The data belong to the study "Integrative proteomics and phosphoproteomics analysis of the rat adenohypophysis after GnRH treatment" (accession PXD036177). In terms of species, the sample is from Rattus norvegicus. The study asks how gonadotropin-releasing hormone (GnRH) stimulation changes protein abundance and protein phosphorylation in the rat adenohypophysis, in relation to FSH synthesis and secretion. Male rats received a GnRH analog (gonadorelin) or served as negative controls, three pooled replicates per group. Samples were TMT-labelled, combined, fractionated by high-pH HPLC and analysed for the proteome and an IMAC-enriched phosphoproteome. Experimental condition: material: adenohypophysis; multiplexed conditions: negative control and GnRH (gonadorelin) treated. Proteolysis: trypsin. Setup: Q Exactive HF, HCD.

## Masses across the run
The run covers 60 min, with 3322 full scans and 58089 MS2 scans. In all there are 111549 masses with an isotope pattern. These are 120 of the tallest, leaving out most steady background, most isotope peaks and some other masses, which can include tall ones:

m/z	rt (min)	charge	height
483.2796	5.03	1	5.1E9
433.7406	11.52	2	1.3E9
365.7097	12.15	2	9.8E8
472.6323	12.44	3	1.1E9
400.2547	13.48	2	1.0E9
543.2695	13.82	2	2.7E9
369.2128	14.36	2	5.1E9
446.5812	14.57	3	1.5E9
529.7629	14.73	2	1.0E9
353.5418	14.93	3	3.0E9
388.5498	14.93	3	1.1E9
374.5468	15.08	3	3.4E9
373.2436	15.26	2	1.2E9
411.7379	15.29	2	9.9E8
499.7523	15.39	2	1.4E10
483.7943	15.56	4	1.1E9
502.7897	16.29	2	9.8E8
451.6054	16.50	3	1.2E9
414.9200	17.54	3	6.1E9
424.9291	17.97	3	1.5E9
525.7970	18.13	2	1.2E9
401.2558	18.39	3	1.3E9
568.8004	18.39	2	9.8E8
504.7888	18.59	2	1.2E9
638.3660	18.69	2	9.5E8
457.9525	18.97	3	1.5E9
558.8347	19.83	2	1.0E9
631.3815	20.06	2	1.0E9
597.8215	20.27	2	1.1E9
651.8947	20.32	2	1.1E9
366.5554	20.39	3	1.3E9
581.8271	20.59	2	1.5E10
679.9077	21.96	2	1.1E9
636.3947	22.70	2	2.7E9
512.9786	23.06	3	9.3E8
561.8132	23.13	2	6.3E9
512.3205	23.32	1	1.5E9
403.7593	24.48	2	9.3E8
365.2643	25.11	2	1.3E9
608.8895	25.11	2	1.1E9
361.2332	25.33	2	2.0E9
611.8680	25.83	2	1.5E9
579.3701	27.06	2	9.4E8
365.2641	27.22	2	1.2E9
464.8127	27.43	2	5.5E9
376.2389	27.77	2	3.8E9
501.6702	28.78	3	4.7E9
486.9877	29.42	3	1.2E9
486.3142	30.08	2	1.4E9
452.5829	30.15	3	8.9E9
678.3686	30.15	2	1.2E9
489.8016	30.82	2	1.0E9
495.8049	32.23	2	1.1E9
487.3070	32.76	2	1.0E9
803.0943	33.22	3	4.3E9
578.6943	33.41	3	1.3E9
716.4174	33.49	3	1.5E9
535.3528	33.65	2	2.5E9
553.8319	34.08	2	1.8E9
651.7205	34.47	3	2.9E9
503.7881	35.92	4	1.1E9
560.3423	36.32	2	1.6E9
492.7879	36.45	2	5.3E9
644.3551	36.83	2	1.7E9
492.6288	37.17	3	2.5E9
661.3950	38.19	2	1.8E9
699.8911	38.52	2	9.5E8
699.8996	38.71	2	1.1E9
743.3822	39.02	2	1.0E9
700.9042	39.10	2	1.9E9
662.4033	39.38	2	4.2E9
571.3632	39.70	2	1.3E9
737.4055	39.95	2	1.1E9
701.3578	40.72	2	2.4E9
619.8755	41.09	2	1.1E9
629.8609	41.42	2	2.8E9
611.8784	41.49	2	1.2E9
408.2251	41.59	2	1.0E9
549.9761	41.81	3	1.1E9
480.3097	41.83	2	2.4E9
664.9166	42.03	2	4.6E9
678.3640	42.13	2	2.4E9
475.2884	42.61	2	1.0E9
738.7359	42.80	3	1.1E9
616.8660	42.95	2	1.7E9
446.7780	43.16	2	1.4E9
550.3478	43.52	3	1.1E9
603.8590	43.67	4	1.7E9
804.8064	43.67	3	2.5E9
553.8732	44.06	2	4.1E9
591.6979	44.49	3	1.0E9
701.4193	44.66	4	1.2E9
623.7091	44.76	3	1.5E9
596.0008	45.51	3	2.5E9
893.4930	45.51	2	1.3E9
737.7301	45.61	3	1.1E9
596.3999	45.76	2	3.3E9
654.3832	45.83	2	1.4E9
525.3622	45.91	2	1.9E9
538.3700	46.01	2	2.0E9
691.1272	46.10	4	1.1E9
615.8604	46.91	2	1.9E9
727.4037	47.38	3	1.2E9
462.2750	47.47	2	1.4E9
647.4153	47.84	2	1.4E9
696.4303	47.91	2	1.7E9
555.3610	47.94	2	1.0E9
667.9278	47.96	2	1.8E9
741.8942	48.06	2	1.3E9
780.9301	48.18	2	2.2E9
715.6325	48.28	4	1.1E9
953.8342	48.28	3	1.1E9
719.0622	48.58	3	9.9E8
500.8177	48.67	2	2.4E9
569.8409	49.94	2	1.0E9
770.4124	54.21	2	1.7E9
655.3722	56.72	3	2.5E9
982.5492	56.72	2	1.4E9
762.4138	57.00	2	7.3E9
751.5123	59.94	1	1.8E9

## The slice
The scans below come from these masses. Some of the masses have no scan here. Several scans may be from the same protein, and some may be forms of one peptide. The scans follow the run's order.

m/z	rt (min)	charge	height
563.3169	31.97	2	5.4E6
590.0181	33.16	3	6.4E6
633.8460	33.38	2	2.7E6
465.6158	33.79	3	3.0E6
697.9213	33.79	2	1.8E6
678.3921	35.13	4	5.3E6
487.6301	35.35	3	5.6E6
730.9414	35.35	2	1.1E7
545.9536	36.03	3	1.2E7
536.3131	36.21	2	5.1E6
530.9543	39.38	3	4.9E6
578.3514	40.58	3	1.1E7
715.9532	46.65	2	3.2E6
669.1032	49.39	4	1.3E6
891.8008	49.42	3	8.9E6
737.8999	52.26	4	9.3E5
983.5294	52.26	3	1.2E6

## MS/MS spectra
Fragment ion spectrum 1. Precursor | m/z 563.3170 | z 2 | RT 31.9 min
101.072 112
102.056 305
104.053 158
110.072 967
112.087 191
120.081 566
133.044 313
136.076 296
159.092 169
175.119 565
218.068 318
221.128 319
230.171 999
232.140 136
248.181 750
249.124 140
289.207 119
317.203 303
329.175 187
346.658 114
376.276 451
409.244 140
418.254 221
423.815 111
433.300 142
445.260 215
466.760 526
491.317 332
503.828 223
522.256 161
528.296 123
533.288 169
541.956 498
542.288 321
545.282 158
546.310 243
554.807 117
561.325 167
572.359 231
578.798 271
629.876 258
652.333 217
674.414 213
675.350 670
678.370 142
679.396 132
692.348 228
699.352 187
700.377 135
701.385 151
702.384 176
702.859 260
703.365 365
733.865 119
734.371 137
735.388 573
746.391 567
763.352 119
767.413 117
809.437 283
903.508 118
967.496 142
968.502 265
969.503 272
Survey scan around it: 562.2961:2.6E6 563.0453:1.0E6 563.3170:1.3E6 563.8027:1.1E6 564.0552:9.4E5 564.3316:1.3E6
Top hit: (tmt)-SPFLYNR
Confidence: unlikely
Next best: (tmt)-SPFYNIR (unlikely)
Assignments, taking the likeliest candidate: 112.09 -> imm. R-NH3; 120.08 -> imm. F; 136.08 -> imm. Y; 175.12 -> y1; 230.17 -> intact tag; 289.21 -> a1; 317.20 -> b1; 554.81 -> precursor-NH3(2+); 561.33 -> b3; 674.41 -> b4; 809.44 -> y6

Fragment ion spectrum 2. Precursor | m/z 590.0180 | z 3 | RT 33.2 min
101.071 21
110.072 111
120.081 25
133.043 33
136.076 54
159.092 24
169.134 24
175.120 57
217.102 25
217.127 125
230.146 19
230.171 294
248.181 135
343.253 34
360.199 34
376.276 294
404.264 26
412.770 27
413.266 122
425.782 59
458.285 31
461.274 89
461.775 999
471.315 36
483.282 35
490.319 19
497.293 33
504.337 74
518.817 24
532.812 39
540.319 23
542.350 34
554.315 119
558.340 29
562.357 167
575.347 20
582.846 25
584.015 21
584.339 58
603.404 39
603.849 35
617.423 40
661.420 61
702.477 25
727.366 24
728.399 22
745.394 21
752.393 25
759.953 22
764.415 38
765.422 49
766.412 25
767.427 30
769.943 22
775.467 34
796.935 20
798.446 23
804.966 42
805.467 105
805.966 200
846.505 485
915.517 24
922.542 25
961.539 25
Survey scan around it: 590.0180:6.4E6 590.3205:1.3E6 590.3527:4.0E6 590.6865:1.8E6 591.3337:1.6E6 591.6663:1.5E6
Top hit: (tmt)-K(tmt)YGN(deam)ANVWK(tmt)
Confidence: confident
Assignments: 136.08 -> imm. Y; 159.09 -> imm. W; 230.17 -> intact tag; 376.28 -> y1; 404.26 -> b3(2+); 461.78 -> b4(2+); 497.29 -> b5(2+); 554.32 -> b6(2+); 562.36 -> y2; 584.02 -> precursor-H2O(3+); 584.34 -> precursor-NH3(3+); 603.85 -> b7(2+); 661.42 -> y3; 775.47 -> y4; 846.51 -> y5; 922.54 -> b4; 961.54 -> y6

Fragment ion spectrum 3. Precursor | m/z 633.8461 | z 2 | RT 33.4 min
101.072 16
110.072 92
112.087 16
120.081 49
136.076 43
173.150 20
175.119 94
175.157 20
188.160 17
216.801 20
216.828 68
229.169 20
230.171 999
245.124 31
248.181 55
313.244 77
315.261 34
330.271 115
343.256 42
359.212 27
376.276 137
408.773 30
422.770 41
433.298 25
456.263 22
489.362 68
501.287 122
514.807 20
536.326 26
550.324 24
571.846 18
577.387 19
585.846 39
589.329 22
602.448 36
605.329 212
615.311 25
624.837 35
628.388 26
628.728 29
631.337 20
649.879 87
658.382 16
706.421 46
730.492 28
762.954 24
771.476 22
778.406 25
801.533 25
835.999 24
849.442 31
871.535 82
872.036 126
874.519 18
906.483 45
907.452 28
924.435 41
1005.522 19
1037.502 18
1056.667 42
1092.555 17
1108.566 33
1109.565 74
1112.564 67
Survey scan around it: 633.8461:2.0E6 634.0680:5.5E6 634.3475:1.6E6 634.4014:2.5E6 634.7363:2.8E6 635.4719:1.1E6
Top hit: (tmt)-LC(cam)QFAGVSR
Confidence: probable
Assignments: 112.09 -> imm. R-NH3; 120.08 -> imm. F; 175.12 -> y1; 230.17 -> intact tag; 245.12 -> y2-NH3; 315.26 -> a1; 343.26 -> b1; 624.84 -> precursor-H2O(2+); 631.34 -> b3; 778.41 -> b4; 849.44 -> b5; 906.48 -> b6; 924.44 -> y8; 1005.52 -> b7; 1092.56 -> b8

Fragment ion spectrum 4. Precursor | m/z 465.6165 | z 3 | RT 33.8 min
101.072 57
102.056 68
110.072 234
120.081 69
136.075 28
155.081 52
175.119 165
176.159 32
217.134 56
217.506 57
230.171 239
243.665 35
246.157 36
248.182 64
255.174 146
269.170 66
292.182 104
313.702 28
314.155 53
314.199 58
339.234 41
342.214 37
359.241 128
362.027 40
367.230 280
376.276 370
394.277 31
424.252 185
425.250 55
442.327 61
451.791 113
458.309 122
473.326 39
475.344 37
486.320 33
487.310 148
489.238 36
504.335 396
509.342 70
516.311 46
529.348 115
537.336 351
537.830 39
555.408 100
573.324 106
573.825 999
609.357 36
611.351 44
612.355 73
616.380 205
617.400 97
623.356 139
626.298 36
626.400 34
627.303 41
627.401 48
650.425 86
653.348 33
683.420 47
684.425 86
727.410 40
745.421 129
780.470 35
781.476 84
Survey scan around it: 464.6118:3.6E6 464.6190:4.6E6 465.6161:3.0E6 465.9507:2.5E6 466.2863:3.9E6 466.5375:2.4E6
Top hit: (tmt)-HGLLESAVLAR
Confidence: confident
Assignments: 102.06 -> imm. E; 110.07 -> imm. H; 175.12 -> y1; 230.17 -> intact tag; 246.16 -> y2; 269.17 -> b3(2+); 339.23 -> a1; 342.21 -> y3-NH3; 359.24 -> y3; 367.23 -> b1; 424.25 -> b2; 458.31 -> y4; 509.34 -> a3; 529.35 -> y5; 537.34 -> b3; 616.38 -> y6; 650.43 -> b4; 727.41 -> y7-H2O; 745.42 -> y7

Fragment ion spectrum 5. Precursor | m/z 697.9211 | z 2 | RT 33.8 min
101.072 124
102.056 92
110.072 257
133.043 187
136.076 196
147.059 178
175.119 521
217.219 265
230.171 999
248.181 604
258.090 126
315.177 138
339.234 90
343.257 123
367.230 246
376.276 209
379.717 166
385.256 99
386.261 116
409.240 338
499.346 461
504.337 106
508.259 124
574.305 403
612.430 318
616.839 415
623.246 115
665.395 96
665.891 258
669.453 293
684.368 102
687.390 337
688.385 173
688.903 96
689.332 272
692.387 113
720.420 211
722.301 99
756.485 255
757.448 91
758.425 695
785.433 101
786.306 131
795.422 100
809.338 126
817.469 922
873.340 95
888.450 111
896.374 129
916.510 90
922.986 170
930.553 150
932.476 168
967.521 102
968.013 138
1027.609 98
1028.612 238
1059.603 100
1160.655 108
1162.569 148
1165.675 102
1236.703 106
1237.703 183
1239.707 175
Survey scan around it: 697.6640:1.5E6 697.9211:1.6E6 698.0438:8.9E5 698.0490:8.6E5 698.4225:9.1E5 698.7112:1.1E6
Top hit: (tmt)-HGLLESAVLAR
Confidence: possible
Assignments: 102.06 -> imm. E; 110.07 -> imm. H; 175.12 -> y1; 230.17 -> intact tag; 339.23 -> a1; 367.23 -> b1; 688.90 -> precursor-H2O(2+); 1028.61 -> y10
Further peaks fit a co-eluting peptide: (tmt)-VGLIGSC(cam)TNSSYEDM(ox)GR, 3+, precursor 697.66. Ions: 386.26 -> b2; 499.35 -> b3; 612.43 -> b4; 623.25 -> y5; 669.45 -> b5; 756.49 -> b6; 786.31 -> y6; 873.34 -> y7; 916.51 -> b7

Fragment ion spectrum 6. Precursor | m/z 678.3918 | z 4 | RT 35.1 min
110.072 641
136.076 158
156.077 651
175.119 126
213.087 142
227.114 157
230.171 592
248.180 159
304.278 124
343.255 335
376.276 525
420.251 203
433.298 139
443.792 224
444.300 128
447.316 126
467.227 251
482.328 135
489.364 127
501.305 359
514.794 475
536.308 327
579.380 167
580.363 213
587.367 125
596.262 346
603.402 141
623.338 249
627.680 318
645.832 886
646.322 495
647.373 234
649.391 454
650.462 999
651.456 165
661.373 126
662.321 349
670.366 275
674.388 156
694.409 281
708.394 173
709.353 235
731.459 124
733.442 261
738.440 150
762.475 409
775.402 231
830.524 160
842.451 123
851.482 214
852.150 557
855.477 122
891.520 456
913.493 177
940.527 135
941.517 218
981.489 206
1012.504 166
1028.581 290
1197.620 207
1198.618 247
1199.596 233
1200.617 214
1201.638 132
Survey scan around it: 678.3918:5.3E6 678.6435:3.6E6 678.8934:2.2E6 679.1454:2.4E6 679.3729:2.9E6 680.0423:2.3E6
Top hit: (tmt)-K(tmt)LADDEDYK(tmt)DVQNLK(tmt)
Confidence: confident
Assignments: 136.08 -> imm. Y; 230.17 -> intact tag; 376.28 -> y1; 443.79 -> b4(2+); 489.36 -> y2; 501.31 -> b5(2+); 603.40 -> y3; 623.34 -> b7(2+); 627.68 -> b10(3+); 731.46 -> y4; 733.44 -> y8(2+); 830.52 -> y5; 855.48 -> y10(2+)

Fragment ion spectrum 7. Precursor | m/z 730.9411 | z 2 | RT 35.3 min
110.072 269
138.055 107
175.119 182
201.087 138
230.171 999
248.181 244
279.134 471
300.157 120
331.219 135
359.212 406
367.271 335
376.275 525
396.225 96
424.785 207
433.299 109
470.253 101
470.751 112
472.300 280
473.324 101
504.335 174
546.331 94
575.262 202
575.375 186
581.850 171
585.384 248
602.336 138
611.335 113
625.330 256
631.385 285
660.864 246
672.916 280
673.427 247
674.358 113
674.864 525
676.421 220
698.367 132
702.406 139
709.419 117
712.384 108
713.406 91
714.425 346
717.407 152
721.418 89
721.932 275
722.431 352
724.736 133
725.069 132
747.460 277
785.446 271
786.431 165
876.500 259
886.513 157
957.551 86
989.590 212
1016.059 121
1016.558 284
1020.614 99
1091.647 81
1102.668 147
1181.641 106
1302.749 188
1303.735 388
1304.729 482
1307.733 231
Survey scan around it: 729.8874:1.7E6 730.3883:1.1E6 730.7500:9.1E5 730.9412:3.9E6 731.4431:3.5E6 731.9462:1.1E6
Top hit: (tmt)-ELLEATAQK(tmt)
Confidence: confident
Assignments: 230.17 -> intact tag; 331.22 -> a1; 359.21 -> b1; 376.28 -> y1; 472.30 -> b2; 504.34 -> y2; 575.38 -> y3; 585.38 -> b3; 676.42 -> y4; 714.43 -> b4; 721.93 -> precursor-H2O(2+); 722.43 -> precursor-NH3(2+); 747.46 -> y5; 876.50 -> y6; 886.51 -> b6; 957.55 -> b7; 989.59 -> y7; 1102.67 -> y8

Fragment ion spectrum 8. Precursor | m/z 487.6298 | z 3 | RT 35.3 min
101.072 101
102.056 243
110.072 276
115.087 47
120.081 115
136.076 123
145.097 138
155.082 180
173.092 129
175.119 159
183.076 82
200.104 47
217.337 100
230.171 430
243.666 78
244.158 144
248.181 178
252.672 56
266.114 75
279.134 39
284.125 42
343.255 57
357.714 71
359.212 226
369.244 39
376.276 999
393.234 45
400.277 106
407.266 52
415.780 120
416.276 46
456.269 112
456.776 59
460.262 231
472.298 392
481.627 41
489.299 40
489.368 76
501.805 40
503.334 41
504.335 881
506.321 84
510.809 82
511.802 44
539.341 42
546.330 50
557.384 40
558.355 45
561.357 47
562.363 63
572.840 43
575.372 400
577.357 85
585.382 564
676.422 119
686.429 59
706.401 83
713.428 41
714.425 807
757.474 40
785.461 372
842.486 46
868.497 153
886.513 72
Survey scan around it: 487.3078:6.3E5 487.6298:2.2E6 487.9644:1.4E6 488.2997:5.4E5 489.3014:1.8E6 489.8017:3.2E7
Same neutral mass as scan 7, at another charge and at about the same time. Recurring here: that scan's b2, b3, b4, b6, y1, y2, y3 and y4.
Top hit: (tmt)-ELLEATAQK(tmt)
Confidence: confident
Assignments: 101.07 -> imm. Q; 102.06 -> imm. E; 145.10 -> internal-AT-CO; 155.08 -> internal-AT-H2O; 173.09 -> internal-AT; 200.10 -> internal-AQ; 230.17 -> intact tag; 244.16 -> y2-NH3(2+); 252.67 -> y2(2+); 359.21 -> b1; 376.28 -> y1; 472.30 -> b2; 481.63 -> precursor-H2O(3+); 504.34 -> y2; 557.38 -> a3; 575.37 -> y3; 585.38 -> b3; 676.42 -> y4; 686.43 -> a4; 714.43 -> b4; 785.46 -> b5; 868.50 -> b6-H2O; 886.51 -> b6

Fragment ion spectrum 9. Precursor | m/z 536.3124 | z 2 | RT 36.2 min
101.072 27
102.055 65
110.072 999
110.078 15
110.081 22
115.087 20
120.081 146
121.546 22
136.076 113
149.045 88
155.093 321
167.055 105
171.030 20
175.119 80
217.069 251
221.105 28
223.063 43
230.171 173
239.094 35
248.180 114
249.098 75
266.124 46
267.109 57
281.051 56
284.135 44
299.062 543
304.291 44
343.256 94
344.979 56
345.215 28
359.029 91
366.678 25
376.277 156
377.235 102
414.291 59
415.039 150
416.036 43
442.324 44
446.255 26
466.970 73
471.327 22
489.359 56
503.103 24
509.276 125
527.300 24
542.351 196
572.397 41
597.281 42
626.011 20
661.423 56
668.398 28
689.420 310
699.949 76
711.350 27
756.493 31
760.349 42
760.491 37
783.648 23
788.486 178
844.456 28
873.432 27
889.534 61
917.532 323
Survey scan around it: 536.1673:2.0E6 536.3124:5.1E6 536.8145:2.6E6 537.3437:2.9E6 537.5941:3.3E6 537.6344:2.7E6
Top hit: (tmt)-LAQFVQH
Confidence: probable
Assignments: 101.07 -> imm. Q; 110.07 -> imm. H; 120.08 -> imm. F; 230.17 -> intact tag; 266.12 -> y2-H2O; 267.11 -> y2-NH3; 284.14 -> y2; 343.26 -> b1; 414.29 -> b2; 527.30 -> precursor-H2O(2+); 542.35 -> b3; 661.42 -> a4; 689.42 -> b4; 760.49 -> a5; 788.49 -> b5

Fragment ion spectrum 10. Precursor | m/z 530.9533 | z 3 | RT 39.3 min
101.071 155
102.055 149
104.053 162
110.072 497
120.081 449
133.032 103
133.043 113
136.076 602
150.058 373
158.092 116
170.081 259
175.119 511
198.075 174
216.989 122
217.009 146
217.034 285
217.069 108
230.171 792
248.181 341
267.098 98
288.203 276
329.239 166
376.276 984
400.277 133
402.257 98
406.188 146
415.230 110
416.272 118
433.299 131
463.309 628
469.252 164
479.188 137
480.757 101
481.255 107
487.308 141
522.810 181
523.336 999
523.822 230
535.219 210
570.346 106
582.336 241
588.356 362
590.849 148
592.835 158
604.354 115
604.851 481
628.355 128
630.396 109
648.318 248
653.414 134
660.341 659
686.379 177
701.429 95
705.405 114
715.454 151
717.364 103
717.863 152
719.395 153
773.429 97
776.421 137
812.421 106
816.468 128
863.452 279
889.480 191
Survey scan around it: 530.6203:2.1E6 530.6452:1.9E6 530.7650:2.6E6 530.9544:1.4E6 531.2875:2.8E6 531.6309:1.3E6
Top hit: (tmt)-RWEQLLEAC(cam)R via the M+1 peak
Confidence: likely
Assignments: 101.07 -> imm. Q; 102.06 -> imm. E; 133.04 -> imm. C(cam); 158.09 -> y1-NH3; 175.12 -> y1; 230.17 -> intact tag; 406.19 -> y3; 415.23 -> b4(2+); 592.84 -> b7(2+); 628.36 -> b8(2+); 648.32 -> y5; 812.42 -> b4-NH3

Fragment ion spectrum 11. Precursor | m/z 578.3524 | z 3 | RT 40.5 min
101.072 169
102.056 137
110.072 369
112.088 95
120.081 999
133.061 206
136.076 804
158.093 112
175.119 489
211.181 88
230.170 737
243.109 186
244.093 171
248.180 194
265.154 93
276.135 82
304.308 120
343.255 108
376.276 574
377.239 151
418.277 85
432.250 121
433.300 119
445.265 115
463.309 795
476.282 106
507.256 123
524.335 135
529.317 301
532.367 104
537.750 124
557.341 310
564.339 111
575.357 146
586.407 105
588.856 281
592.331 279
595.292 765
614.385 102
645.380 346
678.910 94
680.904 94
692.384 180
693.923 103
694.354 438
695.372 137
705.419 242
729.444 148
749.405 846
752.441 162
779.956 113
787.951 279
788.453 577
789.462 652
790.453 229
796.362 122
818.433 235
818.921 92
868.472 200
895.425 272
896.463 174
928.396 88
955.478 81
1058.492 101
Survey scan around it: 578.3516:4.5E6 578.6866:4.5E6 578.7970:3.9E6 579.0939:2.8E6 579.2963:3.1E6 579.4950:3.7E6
Top hit: (tmt)-FEALK(tmt)EPLATR
Confidence: confident
Assignments: 102.06 -> imm. E; 112.09 -> imm. R-NH3; 120.08 -> imm. F; 158.09 -> y1-NH3; 175.12 -> y1; 230.17 -> intact tag; 377.24 -> b1; 524.34 -> b5(2+); 557.34 -> y5; 588.86 -> b6(2+); 614.39 -> y9(2+); 678.91 -> y10(2+); 693.92 -> b8(2+); 729.44 -> b9(2+)

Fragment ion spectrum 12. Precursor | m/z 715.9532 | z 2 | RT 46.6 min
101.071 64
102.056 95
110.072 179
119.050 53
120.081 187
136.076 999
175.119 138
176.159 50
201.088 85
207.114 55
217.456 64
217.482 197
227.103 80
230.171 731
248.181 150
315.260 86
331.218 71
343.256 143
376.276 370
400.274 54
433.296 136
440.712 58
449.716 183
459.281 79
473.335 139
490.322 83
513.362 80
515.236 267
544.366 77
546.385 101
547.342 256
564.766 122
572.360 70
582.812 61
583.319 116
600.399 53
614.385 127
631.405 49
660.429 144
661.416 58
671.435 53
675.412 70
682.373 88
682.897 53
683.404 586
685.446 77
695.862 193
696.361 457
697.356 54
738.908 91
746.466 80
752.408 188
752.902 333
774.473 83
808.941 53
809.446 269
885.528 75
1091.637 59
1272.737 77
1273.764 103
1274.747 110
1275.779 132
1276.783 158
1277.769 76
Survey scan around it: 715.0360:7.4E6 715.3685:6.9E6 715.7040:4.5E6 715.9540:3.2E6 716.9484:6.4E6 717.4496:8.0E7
Top hit: (tmt)-TQLLAELGK(tmt)
Confidence: probable
Assignments: 101.07 -> imm. Q; 102.06 -> imm. E; 230.17 -> intact tag; 331.22 -> b1; 376.28 -> y1; 433.30 -> y2; 459.28 -> b2; 544.37 -> a3; 546.39 -> y3; 572.36 -> b3; 675.41 -> y4; 685.45 -> b4; 746.47 -> y5; 885.53 -> b6

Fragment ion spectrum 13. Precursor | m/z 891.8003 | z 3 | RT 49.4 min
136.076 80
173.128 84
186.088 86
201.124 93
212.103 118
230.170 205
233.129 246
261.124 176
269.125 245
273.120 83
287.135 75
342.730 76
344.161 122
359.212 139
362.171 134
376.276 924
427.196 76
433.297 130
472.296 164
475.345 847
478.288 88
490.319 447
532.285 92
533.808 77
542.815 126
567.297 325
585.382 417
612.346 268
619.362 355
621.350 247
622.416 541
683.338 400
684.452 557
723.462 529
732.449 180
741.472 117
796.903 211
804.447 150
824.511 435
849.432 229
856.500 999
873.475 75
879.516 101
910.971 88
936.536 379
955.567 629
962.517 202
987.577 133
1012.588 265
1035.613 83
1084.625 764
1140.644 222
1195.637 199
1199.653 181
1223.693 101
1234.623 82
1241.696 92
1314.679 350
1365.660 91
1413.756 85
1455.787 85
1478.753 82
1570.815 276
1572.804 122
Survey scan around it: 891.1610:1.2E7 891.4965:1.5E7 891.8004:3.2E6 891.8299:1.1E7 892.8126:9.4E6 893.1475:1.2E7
Top hit: (tmt)-SSYPGQITGNMIC(cam)VGFLEGGK(tmt)
Confidence: confident
Assignments: 136.08 -> imm. Y; 230.17 -> intact tag; 273.12 -> internal-TGN; 376.28 -> y1; 433.30 -> y2; 490.32 -> y3; 567.30 -> b3; 619.36 -> y4; 732.45 -> y5; 849.43 -> b6; 879.52 -> y6; 936.54 -> y7; 962.52 -> b7; 1035.61 -> y8; 1195.64 -> y9; 1234.62 -> b10; 1365.66 -> b11; 1478.75 -> b12

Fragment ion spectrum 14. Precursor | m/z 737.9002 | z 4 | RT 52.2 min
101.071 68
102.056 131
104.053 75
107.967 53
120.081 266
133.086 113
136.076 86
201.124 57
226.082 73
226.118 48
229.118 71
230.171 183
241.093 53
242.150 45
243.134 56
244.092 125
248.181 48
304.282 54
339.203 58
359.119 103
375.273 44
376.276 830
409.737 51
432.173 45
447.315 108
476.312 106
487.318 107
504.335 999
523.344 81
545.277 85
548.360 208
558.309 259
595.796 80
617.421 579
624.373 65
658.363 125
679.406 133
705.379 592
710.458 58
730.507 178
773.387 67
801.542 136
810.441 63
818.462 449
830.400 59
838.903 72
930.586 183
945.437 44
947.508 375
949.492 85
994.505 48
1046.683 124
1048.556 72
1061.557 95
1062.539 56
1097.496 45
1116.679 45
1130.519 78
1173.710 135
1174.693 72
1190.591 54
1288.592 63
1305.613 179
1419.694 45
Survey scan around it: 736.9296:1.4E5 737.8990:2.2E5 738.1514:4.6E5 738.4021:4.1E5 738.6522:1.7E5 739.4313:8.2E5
Top hit: (tmt)-QEAFLENEDLGNSVGSVEALLQK(tmt)
Confidence: confident
Assignments: 101.07 -> imm. Q; 102.06 -> imm. E; 120.08 -> imm. F; 201.12 -> internal-DL-CO; 226.08 -> internal-EN-H2O; 229.12 -> internal-DL; 230.17 -> intact tag; 242.15 -> internal-LQ; 243.13 -> internal-LE; 244.09 -> internal-EN; 359.12 -> internal-NED; 376.28 -> y1; 504.34 -> y2; 558.31 -> b3; 617.42 -> y3; 705.38 -> b4; 730.51 -> y4; 801.54 -> y5; 818.46 -> b5; 930.59 -> y6; 947.51 -> b6; 1061.56 -> b7; 1116.68 -> y8; 1173.71 -> y9; 1190.59 -> b8; 1288.59 -> b9-NH3; 1305.61 -> b9

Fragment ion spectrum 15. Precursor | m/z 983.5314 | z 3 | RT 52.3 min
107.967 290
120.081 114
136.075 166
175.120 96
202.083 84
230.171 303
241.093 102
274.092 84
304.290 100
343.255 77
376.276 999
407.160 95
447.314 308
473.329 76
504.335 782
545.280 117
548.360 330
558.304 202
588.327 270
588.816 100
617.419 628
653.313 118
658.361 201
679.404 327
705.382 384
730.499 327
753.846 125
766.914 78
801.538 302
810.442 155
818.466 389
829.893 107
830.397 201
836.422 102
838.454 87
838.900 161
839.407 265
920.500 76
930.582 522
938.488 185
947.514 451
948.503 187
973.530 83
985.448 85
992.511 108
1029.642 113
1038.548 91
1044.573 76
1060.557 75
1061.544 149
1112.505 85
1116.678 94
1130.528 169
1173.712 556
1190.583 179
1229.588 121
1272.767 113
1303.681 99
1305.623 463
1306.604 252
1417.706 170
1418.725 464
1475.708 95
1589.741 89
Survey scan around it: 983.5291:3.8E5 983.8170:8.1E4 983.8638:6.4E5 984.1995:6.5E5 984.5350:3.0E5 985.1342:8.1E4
The same neutral mass as scan 14, at another charge and at about the same time. Recurring here: scan 14's y1, y2, y3, y4, y5, y6, y8 and y9.
Top hit: (tmt)-QEAFLENEDLGNSVGSVEALLQK(tmt)
Confidence: confident
Assignments: 120.08 -> imm. F; 202.08 -> internal-NS; 230.17 -> intact tag; 376.28 -> y1; 504.34 -> y2; 558.30 -> b3; 617.42 -> y3; 705.38 -> b4; 730.50 -> y4; 801.54 -> y5; 818.47 -> b5; 930.58 -> y6; 947.51 -> b6; 1029.64 -> y7; 1061.54 -> b7; 1116.68 -> y8; 1173.71 -> y9; 1190.58 -> b8; 1272.77 -> y10; 1305.62 -> b9; 1418.73 -> b10; 1475.71 -> b11; 1589.74 -> b12

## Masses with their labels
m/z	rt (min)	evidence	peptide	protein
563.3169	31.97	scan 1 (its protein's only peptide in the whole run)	(tmt)-SPFLYNR (only a guess)	Gdap2, if the peptide is right (rests on one peptide)
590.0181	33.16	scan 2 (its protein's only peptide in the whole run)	(tmt)-K(tmt)YGN(deam)ANVWK(tmt)	Ppp2ca (or a close relative) (rests on one peptide)
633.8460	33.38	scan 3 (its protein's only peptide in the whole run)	(tmt)-LC(cam)QFAGVSR	Adgrf5 (rests on one peptide)
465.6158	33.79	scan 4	(tmt)-HGLLESAVLAR	Spta1
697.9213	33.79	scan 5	(tmt)-HGLLESAVLAR (uncertain)	Spta1, if the peptide is right
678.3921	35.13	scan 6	(tmt)-K(tmt)LADDEDYK(tmt)DVQNLK(tmt)	Spta1
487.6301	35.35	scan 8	(tmt)-ELLEATAQK(tmt)	Spta1
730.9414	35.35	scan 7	(tmt)-ELLEATAQK(tmt)	Spta1
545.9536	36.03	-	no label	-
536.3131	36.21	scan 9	(tmt)-LAQFVQH	Spta1
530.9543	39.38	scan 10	(tmt)-RWEQLLEAC(cam)R via the M+1 peak (uncertain)	Spta1, if the peptide is right
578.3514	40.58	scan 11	(tmt)-FEALK(tmt)EPLATR	Spta1
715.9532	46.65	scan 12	(tmt)-TQLLAELGK(tmt)	Spta1
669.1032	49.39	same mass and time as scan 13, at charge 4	(tmt)-SSYPGQITGNMIC(cam)VGFLEGGK(tmt)	Trypsin (P00761) of Sus scrofa, a contaminant
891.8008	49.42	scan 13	(tmt)-SSYPGQITGNMIC(cam)VGFLEGGK(tmt)	Trypsin (P00761) of Sus scrofa, a contaminant
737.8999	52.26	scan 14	(tmt)-QEAFLENEDLGNSVGSVEALLQK(tmt)	Spta1
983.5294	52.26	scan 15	(tmt)-QEAFLENEDLGNSVGSVEALLQK(tmt)	Spta1

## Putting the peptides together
- Scans 4, 6, 7, 8, 9, 11, 12, 14 and 15: 7 peptides of Spectrin alpha chain, erythrocytic 1 (Spta1, D4A678). These scans cover residues 493-515, 601-615, 669-677, 727-737, 773-783, 1485-1493 and 1792-1798 of its 2415 residues. Scans 5 and 10 may belong here too.